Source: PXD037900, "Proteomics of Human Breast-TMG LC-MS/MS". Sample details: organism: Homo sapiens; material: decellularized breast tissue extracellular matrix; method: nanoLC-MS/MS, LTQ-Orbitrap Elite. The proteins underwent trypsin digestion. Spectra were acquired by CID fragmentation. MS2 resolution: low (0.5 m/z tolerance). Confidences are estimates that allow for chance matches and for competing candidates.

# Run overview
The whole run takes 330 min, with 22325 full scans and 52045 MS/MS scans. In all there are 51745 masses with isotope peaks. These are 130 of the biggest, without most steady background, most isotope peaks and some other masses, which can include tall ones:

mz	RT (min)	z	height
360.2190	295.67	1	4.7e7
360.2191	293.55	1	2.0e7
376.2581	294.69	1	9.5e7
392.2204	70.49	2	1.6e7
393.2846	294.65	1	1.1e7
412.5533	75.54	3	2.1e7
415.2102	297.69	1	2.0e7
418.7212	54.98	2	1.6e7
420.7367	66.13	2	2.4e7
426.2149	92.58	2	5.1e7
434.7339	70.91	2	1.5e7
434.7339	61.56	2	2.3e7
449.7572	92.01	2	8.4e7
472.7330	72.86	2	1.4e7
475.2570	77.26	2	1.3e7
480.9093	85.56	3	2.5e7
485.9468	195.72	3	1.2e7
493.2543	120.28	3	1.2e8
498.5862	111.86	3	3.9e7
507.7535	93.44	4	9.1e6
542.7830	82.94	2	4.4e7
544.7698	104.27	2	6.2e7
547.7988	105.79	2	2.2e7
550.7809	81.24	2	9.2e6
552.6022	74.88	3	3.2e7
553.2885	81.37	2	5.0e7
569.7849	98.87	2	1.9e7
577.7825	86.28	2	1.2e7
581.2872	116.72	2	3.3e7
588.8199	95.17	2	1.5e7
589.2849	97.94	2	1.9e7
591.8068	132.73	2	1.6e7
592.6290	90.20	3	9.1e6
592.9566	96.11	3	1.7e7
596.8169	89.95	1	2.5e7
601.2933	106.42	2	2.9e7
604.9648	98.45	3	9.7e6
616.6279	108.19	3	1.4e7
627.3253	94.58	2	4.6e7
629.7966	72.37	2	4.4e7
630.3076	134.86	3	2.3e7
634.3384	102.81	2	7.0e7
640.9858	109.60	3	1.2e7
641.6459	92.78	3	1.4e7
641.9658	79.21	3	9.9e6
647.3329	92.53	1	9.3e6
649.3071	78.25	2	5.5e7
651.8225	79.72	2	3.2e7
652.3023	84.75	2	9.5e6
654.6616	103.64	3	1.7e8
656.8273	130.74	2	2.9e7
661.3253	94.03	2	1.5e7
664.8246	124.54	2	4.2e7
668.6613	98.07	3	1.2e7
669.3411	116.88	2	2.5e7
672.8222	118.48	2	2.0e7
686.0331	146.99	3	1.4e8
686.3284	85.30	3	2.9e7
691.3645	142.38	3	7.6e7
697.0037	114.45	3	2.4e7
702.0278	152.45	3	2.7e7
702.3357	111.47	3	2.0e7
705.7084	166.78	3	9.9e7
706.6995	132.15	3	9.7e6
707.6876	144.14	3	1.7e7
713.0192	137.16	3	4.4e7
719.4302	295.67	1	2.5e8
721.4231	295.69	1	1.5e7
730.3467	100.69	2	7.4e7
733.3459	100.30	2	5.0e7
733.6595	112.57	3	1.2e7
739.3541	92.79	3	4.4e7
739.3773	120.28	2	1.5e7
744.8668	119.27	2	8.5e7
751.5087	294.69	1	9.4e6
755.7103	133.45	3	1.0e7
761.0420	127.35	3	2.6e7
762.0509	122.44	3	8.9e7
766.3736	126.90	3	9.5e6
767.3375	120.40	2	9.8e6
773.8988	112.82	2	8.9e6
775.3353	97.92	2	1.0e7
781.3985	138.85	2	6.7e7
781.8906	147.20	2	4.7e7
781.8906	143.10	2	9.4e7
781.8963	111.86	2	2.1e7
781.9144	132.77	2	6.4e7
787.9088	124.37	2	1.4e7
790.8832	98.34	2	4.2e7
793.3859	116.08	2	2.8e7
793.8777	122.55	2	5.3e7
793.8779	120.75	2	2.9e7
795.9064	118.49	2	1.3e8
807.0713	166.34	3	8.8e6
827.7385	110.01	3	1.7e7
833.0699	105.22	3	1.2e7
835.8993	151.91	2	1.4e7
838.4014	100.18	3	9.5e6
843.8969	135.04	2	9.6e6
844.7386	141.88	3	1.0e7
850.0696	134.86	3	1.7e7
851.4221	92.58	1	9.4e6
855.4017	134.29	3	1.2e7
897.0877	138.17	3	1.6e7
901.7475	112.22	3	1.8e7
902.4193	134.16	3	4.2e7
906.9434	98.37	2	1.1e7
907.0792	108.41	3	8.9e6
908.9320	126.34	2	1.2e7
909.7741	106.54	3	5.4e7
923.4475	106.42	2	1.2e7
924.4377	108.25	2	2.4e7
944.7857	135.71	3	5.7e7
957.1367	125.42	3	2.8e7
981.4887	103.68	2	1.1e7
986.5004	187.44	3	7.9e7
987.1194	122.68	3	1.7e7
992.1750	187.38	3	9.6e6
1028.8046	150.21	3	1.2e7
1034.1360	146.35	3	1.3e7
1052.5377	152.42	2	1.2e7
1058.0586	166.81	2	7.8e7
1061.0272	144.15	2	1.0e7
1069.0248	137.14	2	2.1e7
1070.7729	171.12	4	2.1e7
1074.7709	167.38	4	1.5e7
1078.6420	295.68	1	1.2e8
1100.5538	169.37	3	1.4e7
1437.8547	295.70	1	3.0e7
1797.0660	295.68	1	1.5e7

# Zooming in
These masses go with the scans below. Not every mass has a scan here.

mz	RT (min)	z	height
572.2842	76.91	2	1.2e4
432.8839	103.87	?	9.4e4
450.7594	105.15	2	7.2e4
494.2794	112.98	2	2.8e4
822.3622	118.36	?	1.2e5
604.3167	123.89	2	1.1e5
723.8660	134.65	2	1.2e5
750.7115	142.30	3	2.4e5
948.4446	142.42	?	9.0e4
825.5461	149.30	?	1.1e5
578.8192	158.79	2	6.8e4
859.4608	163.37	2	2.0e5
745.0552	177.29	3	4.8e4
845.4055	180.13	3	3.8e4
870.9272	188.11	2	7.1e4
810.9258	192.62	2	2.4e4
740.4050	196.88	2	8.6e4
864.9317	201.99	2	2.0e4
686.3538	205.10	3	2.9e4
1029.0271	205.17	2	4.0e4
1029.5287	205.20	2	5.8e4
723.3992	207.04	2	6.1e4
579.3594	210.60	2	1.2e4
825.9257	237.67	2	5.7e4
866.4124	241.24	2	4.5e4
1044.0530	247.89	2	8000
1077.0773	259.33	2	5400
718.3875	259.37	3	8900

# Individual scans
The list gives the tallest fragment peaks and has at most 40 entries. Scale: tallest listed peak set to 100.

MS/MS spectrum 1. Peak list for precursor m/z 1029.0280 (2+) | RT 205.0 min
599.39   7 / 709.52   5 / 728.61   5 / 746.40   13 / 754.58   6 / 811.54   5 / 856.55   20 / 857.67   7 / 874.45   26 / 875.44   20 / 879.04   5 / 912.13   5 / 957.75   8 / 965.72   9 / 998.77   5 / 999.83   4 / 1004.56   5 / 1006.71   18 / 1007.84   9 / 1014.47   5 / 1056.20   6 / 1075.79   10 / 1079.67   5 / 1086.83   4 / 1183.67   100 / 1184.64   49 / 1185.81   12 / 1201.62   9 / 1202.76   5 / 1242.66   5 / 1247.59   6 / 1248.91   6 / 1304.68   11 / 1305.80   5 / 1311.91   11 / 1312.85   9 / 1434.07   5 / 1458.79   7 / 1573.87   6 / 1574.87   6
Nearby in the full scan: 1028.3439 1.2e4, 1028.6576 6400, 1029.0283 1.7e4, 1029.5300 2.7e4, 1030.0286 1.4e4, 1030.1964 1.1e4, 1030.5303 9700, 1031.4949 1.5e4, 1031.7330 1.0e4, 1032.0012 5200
Peak annotations:
b6 599.39
b7 746.40
y8 856.55
y8 M+1 857.67
b8 874.45
y9 or y17^2+ 957.75
y11 1183.67
y11 M+1 1184.64
b11 1201.62
b11 M+1 1202.76
y12 1311.91
y12 M+1 1312.85
y13 1458.79
y14 1573.87
y14 M+1 1574.87
Leading candidate: AADLLDFQPETPITEAGLR (0.90)

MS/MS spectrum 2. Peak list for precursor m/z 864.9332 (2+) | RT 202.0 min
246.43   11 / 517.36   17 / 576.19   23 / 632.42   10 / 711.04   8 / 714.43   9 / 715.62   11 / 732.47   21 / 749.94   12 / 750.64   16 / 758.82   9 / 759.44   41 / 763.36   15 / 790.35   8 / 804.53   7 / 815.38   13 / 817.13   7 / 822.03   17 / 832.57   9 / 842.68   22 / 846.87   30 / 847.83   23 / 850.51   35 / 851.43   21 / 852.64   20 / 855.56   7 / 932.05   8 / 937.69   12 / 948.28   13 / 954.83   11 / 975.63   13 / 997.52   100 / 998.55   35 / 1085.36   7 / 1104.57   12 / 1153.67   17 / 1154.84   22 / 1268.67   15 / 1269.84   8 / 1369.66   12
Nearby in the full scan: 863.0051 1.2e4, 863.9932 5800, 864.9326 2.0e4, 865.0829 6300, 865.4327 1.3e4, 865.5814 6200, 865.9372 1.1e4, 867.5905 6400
Peak annotations:
y5 517.36
y6 632.42
b7-18 714.43
b7 732.47
y14-18^2+ 749.94
y14^2+ 758.82
y7 763.36
y8 850.51
y8 M+1 851.43
y9 997.52
y9 M+1 998.55
y11 1153.67
y12 1268.67
y12 M+1 1269.84
y13 1369.66
Leading candidate: LVFTDGVFSMDGTIAR (0.99)

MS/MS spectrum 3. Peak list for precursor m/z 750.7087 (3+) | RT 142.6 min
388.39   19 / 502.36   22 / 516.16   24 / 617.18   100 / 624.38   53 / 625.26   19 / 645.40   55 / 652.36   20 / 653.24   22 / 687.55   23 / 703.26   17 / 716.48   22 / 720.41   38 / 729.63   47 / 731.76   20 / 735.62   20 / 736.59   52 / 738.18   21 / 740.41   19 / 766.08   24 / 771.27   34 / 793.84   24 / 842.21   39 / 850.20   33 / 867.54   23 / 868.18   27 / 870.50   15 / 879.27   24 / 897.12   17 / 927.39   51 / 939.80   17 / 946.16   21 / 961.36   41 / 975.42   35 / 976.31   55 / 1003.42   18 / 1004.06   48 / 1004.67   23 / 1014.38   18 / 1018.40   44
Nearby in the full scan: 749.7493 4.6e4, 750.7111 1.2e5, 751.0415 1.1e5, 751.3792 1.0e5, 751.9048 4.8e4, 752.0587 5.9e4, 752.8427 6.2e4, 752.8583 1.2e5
Peak annotations: nothing assigned
Leading candidate: unassigned

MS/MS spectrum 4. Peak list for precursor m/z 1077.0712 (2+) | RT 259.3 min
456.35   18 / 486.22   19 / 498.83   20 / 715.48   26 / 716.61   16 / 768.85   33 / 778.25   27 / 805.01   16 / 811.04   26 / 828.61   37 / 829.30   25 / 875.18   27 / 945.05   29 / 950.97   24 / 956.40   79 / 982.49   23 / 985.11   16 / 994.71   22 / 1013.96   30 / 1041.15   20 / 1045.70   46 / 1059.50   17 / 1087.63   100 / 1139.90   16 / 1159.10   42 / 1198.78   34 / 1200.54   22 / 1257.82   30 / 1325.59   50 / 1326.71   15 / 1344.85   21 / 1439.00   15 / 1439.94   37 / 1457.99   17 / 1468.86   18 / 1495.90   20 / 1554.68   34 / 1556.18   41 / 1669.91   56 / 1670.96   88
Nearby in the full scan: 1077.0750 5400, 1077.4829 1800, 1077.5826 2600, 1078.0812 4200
Peak annotations:
a4 456.35
y6 715.48
y6 M+1 716.61
y15^2+ 778.25
y7 828.61
y9 956.40
y18^2+ 985.11
y10 1087.63
y11 1200.54
y12 1257.82
b13 1325.59
b13 M+1 1326.71
y13 1344.85
b14 1439.00
y14 1457.99
b15 1495.90
y15 1554.68
y16 1669.91
Leading candidate: IAWIDPLSGLMGALGQNQLR (0.90)

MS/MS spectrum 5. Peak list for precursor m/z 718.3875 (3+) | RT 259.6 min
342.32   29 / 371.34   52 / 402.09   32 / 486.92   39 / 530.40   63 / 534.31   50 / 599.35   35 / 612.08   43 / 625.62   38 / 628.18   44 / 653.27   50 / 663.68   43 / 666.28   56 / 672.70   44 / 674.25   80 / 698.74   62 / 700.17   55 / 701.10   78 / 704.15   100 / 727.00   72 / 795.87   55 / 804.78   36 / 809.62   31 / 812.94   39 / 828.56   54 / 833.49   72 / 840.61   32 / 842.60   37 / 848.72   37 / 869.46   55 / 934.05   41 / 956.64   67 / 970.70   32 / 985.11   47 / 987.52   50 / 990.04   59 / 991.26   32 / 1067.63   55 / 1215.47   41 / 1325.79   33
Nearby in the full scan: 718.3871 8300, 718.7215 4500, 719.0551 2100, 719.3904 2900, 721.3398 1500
The same neutral mass as scan 4, at another charge and at about the same time. Shared peaks include that scan's b13, y7, y9 and y18^2+.
Peak annotations:
b3 371.34
y4 530.40
b5 or b11^2+ 599.35
b12^2+ 628.18
b13^2+ 663.68
b7 809.62
y7 828.56
b17^2+ 869.46
y9 956.64
y18^2+ 985.11
b19^2+ 990.04
b13 1325.79
Leading candidate: IAWIDPLSGLMGALGQNQLR (0.90)

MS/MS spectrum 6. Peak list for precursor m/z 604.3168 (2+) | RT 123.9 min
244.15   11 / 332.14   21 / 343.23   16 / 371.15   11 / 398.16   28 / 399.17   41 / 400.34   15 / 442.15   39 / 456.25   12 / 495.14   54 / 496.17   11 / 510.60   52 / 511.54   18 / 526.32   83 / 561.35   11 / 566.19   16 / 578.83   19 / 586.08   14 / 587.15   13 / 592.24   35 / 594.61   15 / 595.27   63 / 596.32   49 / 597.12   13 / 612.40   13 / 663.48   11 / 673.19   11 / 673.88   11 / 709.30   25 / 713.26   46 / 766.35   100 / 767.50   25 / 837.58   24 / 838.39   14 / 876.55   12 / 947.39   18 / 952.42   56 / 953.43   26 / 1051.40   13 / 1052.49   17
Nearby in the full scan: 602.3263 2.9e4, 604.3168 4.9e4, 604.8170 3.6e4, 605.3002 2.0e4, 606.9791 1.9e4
Peak annotations:
y2-17 244.15
y3 332.14
a4 343.23
b4 371.15
b5 442.15
y4 495.14
y4 M+1 496.17
y10^2+ 526.32
parent-18^2+ 595.27
b7 612.40
y6 709.30
b8 713.26
y7 766.35
y7 M+1 767.50
b10 947.39
y9 952.42
y9 M+1 953.43
y10 1051.40
Leading candidate: GVVDAGLTYANK (0.99)

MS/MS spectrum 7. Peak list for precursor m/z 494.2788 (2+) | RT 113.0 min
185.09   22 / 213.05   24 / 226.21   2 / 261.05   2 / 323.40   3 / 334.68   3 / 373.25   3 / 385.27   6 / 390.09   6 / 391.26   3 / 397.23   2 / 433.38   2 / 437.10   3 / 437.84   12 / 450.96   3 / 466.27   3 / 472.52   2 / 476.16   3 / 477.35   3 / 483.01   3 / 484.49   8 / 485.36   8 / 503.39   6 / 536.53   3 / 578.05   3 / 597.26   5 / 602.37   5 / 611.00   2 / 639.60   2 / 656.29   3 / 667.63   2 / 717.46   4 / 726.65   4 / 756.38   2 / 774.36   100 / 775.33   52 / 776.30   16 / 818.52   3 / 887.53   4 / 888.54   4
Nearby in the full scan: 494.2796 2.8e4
Peak annotations:
a2 185.09
b2 213.05
y2 261.05
y3-17 373.25
b4 385.27
y3 390.09
b5-18 466.27
b5 484.49
y4 503.39
b6 597.26
y5 602.37
y6 717.46
b7 726.65
y7-18 756.38
y7 774.36
y7 M+1 775.33
y8 887.53
Leading candidate: VIGDVLENK at M+1 (0.99)

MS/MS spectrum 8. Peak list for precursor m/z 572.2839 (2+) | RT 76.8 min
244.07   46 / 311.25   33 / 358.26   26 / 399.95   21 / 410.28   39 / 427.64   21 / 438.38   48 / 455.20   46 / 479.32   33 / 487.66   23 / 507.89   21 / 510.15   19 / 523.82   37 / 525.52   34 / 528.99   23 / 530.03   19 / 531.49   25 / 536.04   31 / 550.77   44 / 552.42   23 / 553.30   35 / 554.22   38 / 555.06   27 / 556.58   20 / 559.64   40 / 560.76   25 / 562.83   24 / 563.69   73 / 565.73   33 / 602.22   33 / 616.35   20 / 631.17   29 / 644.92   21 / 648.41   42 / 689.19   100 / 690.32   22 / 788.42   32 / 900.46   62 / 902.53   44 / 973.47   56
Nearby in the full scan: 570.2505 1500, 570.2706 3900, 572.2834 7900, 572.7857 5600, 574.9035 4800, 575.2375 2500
Peak annotations:
y2 244.07
b5 455.20
y10^2+ 487.66
y5 531.49
parent-18^2+ 563.69
y6 602.22
y7 689.19
y7 M+1 690.32
y8 788.42
b10 900.46
y9 902.53
y10 973.47
Leading candidate: VAANVSAGDDPK (0.99)

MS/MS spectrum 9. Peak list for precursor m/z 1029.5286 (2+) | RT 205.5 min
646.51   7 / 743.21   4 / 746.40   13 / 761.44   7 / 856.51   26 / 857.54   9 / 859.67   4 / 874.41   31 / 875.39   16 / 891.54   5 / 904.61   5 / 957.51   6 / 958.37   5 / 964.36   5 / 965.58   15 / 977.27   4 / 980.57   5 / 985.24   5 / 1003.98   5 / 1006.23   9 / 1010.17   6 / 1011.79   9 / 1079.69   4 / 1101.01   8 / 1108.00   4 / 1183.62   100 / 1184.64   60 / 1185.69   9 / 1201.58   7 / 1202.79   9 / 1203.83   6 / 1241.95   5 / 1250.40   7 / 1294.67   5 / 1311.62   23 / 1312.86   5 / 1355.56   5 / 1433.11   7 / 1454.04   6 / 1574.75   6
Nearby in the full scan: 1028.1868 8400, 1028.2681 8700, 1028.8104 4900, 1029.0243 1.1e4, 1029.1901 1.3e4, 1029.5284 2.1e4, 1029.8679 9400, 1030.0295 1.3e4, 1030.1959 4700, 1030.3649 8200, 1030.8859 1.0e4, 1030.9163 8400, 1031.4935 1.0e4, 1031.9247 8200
Peak annotations:
y6 646.51
b7 746.40
y8 856.51
y8 M+1 857.54
b8 874.41
b8 M+1 875.39
y16-18^2+ 891.54
y9 957.51
y11 1183.62
y11 M+1 1184.64
b11 1201.58
y12-17 1294.67
y12 1311.62
Leading candidate: AADLLDFQPETPITEAGLR at M+1 (0.90)

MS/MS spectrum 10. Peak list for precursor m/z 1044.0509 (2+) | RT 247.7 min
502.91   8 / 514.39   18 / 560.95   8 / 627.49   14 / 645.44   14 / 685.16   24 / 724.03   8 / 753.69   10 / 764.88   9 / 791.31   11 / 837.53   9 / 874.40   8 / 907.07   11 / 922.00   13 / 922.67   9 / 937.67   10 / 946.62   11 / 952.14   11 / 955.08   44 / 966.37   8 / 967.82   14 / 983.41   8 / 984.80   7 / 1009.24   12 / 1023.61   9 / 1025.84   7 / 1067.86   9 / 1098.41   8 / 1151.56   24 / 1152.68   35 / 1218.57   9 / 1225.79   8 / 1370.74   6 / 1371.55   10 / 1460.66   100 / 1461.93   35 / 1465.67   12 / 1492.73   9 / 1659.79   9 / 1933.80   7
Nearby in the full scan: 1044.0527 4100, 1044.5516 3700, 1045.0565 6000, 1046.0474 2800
Peak annotations:
b5 514.39
b6 627.49
y7 791.31
b8 837.53
y8 922.67
b10 1023.61
y11 1151.56
y14 1460.66
Leading candidate: SIELAIPLVSAAMDTVTEAR (0.90)

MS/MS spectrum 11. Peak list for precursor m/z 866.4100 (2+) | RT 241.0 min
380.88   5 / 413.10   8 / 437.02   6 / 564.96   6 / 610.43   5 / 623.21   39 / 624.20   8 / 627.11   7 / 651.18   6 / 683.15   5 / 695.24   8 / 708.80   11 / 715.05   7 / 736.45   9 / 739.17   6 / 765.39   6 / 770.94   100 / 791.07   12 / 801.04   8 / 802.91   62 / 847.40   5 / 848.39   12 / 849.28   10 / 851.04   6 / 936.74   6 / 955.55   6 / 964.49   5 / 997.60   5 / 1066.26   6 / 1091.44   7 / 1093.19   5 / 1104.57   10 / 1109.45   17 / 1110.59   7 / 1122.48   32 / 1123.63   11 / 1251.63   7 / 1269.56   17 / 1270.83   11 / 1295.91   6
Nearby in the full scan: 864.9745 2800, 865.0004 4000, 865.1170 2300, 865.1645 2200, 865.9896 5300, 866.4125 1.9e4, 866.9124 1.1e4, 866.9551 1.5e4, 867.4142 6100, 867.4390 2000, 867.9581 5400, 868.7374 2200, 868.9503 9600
Peak annotations:
y3 437.02
b5 610.43
y5 623.21
y5 M+1 624.20
y12^2+ 708.80
y6 736.45
y13^2+ 765.39
y8 964.49
b10-18 1091.44
y10-18 1104.57
b10 1109.45
b10 M+1 1110.59
y10 1122.48
y10 M+1 1123.63
y11-18 1251.63
y11 1269.56
Leading candidate: SDLFFGTDLLGEFDR (0.99)

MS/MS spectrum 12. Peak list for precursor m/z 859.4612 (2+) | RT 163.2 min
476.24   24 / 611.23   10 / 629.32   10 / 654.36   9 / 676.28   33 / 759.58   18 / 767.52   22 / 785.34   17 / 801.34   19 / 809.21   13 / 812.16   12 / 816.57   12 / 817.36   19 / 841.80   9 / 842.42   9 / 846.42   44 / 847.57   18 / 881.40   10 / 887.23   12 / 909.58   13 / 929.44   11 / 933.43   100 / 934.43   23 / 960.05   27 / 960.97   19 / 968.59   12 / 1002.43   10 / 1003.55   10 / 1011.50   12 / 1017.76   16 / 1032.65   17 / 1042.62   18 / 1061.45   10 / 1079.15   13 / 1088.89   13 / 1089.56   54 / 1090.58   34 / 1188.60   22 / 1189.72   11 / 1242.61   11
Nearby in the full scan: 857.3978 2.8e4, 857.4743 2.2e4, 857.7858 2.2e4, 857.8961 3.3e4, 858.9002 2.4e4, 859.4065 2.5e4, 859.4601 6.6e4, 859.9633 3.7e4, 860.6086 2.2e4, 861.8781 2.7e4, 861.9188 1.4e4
Peak annotations:
y4 476.24
b6-18 611.23
b6 629.32
y6 676.28
y15^2+ 759.58
b8 785.34
y8 846.42
y8 M+1 847.57
b10 929.44
y9 933.43
y9 M+1 934.43
y10 1032.65
b11 1042.62
y11 1089.56
y11 M+1 1090.58
y12 1188.60
y12 M+1 1189.72
b13 1242.61
Leading candidate: EALSEVGVSGITVTEVK (0.99)

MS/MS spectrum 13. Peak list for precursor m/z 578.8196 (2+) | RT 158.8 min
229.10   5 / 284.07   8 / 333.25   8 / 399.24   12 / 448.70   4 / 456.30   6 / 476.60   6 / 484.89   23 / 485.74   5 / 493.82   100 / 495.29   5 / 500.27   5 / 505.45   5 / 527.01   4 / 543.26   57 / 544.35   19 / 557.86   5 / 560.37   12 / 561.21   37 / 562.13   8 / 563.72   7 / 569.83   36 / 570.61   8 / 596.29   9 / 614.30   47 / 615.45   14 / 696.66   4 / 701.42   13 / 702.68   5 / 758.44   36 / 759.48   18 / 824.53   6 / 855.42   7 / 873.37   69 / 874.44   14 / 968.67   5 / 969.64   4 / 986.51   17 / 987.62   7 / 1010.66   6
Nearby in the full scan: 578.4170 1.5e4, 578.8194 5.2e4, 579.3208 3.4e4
Peak annotations:
b3 284.07
y2 333.25
b4 399.24
b5 456.30
y9-18^2+ 484.89
y9^2+ 493.82
b6 or y4 543.26
parent-18^2+ 569.83
b7-18 596.29
y5 or b7 614.30
y6 701.42
y7 758.44
y7 M+1 759.48
b9 824.53
y8-18 855.42
y8 873.37
y8 M+1 874.44
y9 986.51
y9 M+1 987.62
b10 1010.66
Leading candidate: GIIDGSAPIWK (0.99)

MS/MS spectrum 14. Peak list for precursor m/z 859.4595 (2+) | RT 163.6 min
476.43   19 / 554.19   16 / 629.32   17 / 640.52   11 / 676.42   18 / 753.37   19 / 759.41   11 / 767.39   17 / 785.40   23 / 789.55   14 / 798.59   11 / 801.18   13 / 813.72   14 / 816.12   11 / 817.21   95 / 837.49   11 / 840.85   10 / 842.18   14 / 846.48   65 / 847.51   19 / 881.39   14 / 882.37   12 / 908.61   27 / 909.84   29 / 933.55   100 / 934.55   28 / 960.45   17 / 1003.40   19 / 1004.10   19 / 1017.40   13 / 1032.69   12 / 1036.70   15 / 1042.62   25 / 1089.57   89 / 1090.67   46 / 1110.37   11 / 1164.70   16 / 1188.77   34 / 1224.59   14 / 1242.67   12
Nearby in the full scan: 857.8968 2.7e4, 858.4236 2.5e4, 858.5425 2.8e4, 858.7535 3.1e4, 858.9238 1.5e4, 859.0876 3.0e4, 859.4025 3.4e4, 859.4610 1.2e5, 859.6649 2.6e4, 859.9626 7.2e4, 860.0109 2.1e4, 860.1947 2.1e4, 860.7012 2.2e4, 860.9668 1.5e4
The same precursor as scan 12 and at about the same time. The peaks in common include that scan's y4, y6, y8, y9, y10, y11, y12 and y15^2+.
Peak annotations:
y4 476.43
b6 629.32
y6 676.42
y15^2+ 759.41
b8-18 767.39
b8 785.40
y7 789.55
y8 846.48
y8 M+1 847.51
y9 933.55
y9 M+1 934.55
y10 1032.69
b11 1042.62
y11 1089.57
y11 M+1 1090.67
y12 1188.77
b13-18 1224.59
b13 1242.67
Leading candidate: EALSEVGVSGITVTEVK (0.99)

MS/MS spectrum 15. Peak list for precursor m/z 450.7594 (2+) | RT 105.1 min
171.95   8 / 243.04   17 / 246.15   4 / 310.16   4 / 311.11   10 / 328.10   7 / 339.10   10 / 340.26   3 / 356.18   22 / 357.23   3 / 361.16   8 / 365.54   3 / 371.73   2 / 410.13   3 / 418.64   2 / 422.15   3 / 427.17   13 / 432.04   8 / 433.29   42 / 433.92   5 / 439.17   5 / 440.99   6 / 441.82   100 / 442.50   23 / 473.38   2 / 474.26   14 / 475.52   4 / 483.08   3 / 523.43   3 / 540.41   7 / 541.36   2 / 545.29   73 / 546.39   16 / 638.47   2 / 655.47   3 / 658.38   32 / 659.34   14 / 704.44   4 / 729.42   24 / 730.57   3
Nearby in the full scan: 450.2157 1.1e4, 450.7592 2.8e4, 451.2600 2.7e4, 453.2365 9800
Peak annotations:
b2 171.95
b3 243.04
y2 246.15
b4-17 339.10
b4 356.18
b4 M+1 357.23
y3 361.16
b5-17 410.13
b5 427.17
parent-18^2+ 441.82
parent-17^2+ 442.50
y4 474.26
b6 540.41
b6 M+1 541.36
y5 545.29
y5 M+1 546.39
y6 658.38
y6 M+1 659.34
y7 729.42
y7 M+1 730.57
Leading candidate: GNAIALDVK (0.99)

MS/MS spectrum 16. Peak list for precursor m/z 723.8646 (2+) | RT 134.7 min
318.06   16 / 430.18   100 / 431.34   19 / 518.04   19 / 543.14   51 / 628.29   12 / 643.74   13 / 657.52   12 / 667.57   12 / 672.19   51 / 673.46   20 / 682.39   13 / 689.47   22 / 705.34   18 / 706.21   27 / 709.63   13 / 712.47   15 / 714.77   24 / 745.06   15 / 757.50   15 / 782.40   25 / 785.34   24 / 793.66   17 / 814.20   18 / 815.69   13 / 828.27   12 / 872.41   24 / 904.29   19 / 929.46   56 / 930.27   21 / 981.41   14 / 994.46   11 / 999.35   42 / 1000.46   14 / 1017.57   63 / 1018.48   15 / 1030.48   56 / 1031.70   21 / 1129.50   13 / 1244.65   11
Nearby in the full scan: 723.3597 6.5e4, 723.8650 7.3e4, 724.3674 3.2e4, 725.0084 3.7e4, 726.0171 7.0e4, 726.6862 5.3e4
Peak annotations:
b3 318.06
y4 430.18
y4 M+1 431.34
b5 518.04
y5 543.14
y6 672.19
y13^2+ 673.46
parent-18^2+ 714.77
y7 785.34
y8 872.41
b9 904.29
y9 929.46
y9 M+1 930.27
b10-18 999.35
b10-18 M+1 1000.46
b10 1017.57
b10 M+1 1018.48
y10 1030.48
y11 1129.50
y12 1244.65
Leading candidate: TTDVTGSIELPADK (0.99)

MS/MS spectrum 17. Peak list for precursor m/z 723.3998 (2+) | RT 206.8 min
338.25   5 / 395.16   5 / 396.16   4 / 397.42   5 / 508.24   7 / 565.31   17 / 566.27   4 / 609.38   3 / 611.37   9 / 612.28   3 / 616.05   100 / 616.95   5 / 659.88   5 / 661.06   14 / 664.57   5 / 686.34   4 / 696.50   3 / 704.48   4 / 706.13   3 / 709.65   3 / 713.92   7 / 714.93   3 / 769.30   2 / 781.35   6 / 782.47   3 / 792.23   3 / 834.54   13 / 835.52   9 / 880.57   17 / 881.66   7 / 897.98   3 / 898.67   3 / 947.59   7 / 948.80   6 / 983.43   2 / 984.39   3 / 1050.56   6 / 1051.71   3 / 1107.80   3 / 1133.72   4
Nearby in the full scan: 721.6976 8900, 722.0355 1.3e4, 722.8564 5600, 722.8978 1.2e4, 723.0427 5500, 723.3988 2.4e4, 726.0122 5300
Peak annotations:
y2 338.25
y3 395.16
y4 508.24
y5 565.31
y5 M+1 566.27
b5 611.37
b5 M+1 612.28
y11^2+ 616.05
a6 696.50
y7-17 704.48
parent-18^2+ 713.92
b7 781.35
b7 M+1 782.47
y8 834.54
y8 M+1 835.52
b8 880.57
b8 M+1 881.66
y9 947.59
b10 1050.56
b10 M+1 1051.71
b11 1107.80
y10 1133.72
Leading candidate: VDPWLLGVGLGYR at M+1 (0.99)

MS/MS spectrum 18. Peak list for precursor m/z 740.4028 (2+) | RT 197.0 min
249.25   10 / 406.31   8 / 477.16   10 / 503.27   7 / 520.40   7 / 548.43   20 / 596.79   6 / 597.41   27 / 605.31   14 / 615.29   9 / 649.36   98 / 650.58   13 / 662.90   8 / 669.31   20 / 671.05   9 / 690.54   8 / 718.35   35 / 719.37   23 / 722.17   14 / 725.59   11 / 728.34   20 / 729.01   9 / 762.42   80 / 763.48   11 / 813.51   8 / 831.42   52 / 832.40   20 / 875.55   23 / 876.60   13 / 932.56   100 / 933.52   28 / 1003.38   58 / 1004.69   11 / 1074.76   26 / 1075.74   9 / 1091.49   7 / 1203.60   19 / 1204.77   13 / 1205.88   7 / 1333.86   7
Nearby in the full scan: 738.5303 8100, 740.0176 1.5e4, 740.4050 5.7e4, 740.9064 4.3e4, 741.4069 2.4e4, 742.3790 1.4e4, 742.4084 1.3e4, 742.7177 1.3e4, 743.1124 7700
Peak annotations:
a2 249.25
b3 406.31
b4 477.16
a5 520.40
b5 548.43
b6 605.31
y5 649.36
b7 718.35
y6 762.42
y6 M+1 763.48
b8-18 813.51
b8 831.42
b8 M+1 832.40
y7 875.55
y7 M+1 876.60
y8 932.56
y8 M+1 933.52
y9 1003.38
y10 1074.76
y10 M+1 1075.74
b10 1091.49
y11 1203.60
b12 1333.86
Leading candidate: YLEAAGLLPYLEK (0.99)

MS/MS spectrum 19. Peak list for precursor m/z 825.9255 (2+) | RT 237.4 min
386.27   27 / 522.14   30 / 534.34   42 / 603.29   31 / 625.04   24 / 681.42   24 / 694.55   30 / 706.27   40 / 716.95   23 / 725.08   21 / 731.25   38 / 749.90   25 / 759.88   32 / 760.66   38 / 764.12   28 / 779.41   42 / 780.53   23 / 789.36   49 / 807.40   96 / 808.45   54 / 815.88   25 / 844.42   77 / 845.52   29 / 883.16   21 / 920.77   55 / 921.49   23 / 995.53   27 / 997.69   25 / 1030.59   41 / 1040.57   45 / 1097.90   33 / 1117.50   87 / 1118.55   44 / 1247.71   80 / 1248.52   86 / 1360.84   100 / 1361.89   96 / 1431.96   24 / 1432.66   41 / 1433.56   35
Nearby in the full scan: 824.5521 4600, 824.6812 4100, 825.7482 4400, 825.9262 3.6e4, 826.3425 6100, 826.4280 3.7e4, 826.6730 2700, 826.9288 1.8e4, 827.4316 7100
Peak annotations:
y4-18 386.27
b5 534.34
b6-18 603.29
y7 731.25
b7-18 789.36
b7 807.40
b7 M+1 808.45
y8 844.42
y8 M+1 845.52
b8 920.77
y9 1030.59
y10 1117.50
y10 M+1 1118.55
b11 1247.71
b12 1360.84
b12 M+1 1361.89
b13 1431.96
Leading candidate: VSAYISWINNVIASN (0.99)

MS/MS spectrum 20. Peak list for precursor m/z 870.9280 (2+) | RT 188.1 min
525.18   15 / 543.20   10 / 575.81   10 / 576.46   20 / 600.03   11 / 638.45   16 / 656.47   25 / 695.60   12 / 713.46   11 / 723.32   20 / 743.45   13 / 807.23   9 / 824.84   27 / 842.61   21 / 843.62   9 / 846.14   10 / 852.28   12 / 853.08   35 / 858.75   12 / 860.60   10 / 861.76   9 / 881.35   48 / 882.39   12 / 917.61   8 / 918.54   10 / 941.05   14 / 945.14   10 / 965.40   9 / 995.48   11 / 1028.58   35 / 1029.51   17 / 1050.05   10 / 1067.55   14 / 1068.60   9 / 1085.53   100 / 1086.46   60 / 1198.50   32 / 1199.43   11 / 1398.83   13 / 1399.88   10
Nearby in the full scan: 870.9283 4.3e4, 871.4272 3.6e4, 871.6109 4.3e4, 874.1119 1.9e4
Peak annotations:
b6-18 525.18
b6 or y10^2+ 543.20
y5 576.46
y11^2+ 600.03
b7-18 638.45
b7 656.47
b8 713.46
y6 723.32
b9-18 or y16^2+ 842.61
b9 860.60
y8 881.35
y8 M+1 882.39
b10 917.61
y9 1028.58
y9 M+1 1029.51
y10-18 1067.55
y10-18 M+1 1068.60
y10 1085.53
y10 M+1 1086.46
y11 1198.50
y11 M+1 1199.43
y13 1398.83
y13 M+1 1399.88
Leading candidate: GDAVSLIGFGTFSQGER (0.99)

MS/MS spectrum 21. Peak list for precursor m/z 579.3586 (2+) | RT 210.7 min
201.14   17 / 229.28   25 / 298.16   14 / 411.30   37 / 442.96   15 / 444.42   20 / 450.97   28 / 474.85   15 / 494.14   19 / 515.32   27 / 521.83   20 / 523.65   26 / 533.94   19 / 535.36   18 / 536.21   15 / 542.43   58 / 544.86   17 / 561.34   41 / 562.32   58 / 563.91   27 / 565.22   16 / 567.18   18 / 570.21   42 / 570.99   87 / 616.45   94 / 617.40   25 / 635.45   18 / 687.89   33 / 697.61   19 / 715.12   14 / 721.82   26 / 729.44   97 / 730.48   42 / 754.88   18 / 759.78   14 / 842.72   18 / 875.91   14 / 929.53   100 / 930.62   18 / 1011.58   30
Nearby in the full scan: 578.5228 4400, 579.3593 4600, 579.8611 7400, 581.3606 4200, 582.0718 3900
Peak annotations:
a2 201.14
b2 229.28
b3-18 298.16
b4-18 411.30
y4 444.42
y5 515.32
y10^2+ 521.83
b5 542.43
parent-18^2+ 570.21
y6 616.45
y6 M+1 617.40
y7 729.44
y7 M+1 730.48
y8 842.72
y9 929.53
y9 M+1 930.62
b10 1011.58
Leading candidate: DLSILTAALIK (0.99)

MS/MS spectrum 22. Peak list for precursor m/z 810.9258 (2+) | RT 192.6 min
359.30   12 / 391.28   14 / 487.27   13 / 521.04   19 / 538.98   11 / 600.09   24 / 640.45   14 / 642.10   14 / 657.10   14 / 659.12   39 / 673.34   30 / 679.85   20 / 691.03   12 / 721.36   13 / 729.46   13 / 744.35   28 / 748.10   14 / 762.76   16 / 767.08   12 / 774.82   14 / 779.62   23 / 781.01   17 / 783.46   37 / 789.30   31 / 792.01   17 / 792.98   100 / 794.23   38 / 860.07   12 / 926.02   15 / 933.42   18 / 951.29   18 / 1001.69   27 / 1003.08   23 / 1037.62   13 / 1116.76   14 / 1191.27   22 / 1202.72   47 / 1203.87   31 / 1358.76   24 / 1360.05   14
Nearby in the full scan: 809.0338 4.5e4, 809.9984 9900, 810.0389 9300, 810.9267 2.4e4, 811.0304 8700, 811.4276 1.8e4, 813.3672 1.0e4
Peak annotations:
y3 359.30
a4 391.28
y4 487.27
y5 673.34
y12^2+ 679.85
y13^2+ 729.46
y6 744.35
b7-17 789.30
y8 1001.69
y10 1202.72
y10 M+1 1203.87
y12 1358.76
Leading candidate: YVGVSNWAAWQIVK (0.95)

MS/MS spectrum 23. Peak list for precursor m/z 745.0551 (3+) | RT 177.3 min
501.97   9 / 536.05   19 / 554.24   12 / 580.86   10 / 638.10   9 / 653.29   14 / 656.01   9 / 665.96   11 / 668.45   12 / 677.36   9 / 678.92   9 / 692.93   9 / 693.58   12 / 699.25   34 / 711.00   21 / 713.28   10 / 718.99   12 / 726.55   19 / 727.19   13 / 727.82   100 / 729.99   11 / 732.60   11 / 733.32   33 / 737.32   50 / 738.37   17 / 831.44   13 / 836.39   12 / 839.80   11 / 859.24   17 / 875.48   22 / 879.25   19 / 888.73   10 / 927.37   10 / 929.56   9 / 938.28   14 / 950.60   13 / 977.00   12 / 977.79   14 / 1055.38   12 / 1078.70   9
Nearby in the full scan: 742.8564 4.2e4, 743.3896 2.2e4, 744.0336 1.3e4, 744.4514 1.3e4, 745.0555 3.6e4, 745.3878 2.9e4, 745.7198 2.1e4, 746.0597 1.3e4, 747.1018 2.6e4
Peak annotations:
b6 554.24
y11^2+ 653.29
b7 668.45
b13^2+ 699.25
y12^2+ 718.99
y6 737.32
y6 M+1 738.37
y7 836.39
y14^2+ 839.80
y15^2+ 875.48
b9 927.37
b17^2+ 929.56
y8 950.60
b10 1055.38
Leading candidate: LAGQLANQMQVQNVNFTLSR at M+1 (0.99)

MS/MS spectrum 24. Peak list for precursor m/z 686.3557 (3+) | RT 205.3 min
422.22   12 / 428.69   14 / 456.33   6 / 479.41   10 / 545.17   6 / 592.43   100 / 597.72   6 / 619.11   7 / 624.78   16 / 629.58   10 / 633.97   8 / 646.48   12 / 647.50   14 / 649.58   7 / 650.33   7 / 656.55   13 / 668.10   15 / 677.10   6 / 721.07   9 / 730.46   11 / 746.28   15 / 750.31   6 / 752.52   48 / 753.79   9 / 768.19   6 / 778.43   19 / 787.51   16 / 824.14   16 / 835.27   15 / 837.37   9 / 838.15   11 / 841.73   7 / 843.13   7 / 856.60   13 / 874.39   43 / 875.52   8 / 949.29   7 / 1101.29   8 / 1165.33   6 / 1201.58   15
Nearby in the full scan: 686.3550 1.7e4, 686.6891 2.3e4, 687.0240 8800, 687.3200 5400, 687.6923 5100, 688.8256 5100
The same neutral mass as scan 1, in a different charge state and at about the same time. Shared peaks include that scan's b7, b8, b11 and y8.
Peak annotations:
a5 456.33
y9^2+ 479.41
y5 545.17
y11^2+ 592.43
y6 646.48
y12-18^2+ 647.50
y12^2+ 656.55
y13-18^2+ 721.07
b7 746.28
y14-18^2+ 778.43
y14^2+ 787.51
y8 856.60
b8 874.39
b8 M+1 875.52
b11 1201.58
Leading candidate: AADLLDFQPETPITEAGLR (0.90)

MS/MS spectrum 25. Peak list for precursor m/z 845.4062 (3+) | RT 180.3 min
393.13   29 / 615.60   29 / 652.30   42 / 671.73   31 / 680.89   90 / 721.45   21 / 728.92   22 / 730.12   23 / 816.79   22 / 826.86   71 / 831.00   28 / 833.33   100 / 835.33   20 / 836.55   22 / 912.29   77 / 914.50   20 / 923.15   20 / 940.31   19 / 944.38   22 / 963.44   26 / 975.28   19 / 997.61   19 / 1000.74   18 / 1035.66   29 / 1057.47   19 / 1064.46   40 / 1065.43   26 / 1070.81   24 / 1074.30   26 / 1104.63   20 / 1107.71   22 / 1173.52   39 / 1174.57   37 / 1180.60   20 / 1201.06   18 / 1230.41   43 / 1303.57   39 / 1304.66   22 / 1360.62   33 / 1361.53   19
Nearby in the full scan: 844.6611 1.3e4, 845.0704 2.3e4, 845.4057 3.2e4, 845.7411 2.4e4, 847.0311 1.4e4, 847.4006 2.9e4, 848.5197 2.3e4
Peak annotations:
y3 393.13
b13^2+ 615.60
y12^2+ 652.30
y13-18^2+ 671.73
y13^2+ 680.89
y14-18^2+ 721.45
y14^2+ 730.12
y7 835.33
b19^2+ 914.50
y8 963.44
b21^2+ 1035.66
y9 1064.46
y9 M+1 1065.43
b22^2+ 1070.81
b11 1074.30
b12 1173.52
b13 1230.41
y12 1303.57
y12 M+1 1304.66
y13 1360.62
y13 M+1 1361.53
Leading candidate: ETHGAGGYGMLVGPAATQEEIAAFR at M+1 (0.90)

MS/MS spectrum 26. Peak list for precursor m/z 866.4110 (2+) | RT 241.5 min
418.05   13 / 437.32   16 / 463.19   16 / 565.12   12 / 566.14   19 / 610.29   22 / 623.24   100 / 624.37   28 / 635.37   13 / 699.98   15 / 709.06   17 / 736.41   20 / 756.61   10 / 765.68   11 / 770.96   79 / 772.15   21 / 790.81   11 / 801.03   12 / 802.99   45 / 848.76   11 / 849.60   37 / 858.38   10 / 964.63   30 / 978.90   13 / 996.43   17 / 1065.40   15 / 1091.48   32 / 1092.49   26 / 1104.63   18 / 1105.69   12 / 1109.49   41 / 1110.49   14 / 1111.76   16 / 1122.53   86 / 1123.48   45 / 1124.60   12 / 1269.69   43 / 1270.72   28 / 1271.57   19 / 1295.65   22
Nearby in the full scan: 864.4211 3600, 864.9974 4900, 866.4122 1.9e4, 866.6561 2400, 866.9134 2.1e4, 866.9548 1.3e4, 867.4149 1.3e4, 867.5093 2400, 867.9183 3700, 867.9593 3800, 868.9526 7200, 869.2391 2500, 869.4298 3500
Same precursor as scan 11 and at about the same time. Recurring here: scan 11's y3, y5, y6, y8, y10, y11, y12^2+ and y13^2+.
Peak annotations:
y3 437.32
b4 463.19
y4 566.14
b5 610.29
y5 623.24
y5 M+1 624.37
y11^2+ 635.37
y12-18^2+ 699.98
y12^2+ 709.06
y6 736.41
y13^2+ 765.68
y7 849.60
y8 964.63
b9 996.43
y9 1065.40
b10-18 1091.48
b10-18 M+1 1092.49
y10-18 1104.63
y10-18 M+1 1105.69
b10 1109.49
b10 M+1 1110.49
y10 1122.53
y10 M+1 1123.48
y11 1269.69
y11 M+1 1270.72
b12 1295.65
Leading candidate: SDLFFGTDLLGEFDR (0.99)

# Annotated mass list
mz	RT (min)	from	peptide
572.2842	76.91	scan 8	VAANVSAGDDPK
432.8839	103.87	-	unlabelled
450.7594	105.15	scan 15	GNAIALDVK
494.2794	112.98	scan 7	VIGDVLENK at M+1
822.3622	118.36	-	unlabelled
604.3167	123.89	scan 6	GVVDAGLTYANK
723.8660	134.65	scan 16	TTDVTGSIELPADK
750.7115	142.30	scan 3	unlabelled
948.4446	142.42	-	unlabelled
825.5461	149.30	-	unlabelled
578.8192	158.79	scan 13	GIIDGSAPIWK
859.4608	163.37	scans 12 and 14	EALSEVGVSGITVTEVK
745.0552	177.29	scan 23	LAGQLANQMQVQNVNFTLSR at M+1
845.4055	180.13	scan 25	ETHGAGGYGMLVGPAATQEEIAAFR at M+1
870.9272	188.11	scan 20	GDAVSLIGFGTFSQGER
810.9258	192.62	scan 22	YVGVSNWAAWQIVK
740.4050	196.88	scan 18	YLEAAGLLPYLEK
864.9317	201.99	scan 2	LVFTDGVFSMDGTIAR
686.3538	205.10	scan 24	AADLLDFQPETPITEAGLR
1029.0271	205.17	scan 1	AADLLDFQPETPITEAGLR
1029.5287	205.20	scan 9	AADLLDFQPETPITEAGLR at M+1
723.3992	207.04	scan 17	VDPWLLGVGLGYR at M+1
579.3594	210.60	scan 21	DLSILTAALIK
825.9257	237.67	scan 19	VSAYISWINNVIASN
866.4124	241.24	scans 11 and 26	SDLFFGTDLLGEFDR
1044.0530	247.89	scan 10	SIELAIPLVSAAMDTVTEAR
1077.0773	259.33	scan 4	IAWIDPLSGLMGALGQNQLR
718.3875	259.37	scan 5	IAWIDPLSGLMGALGQNQLR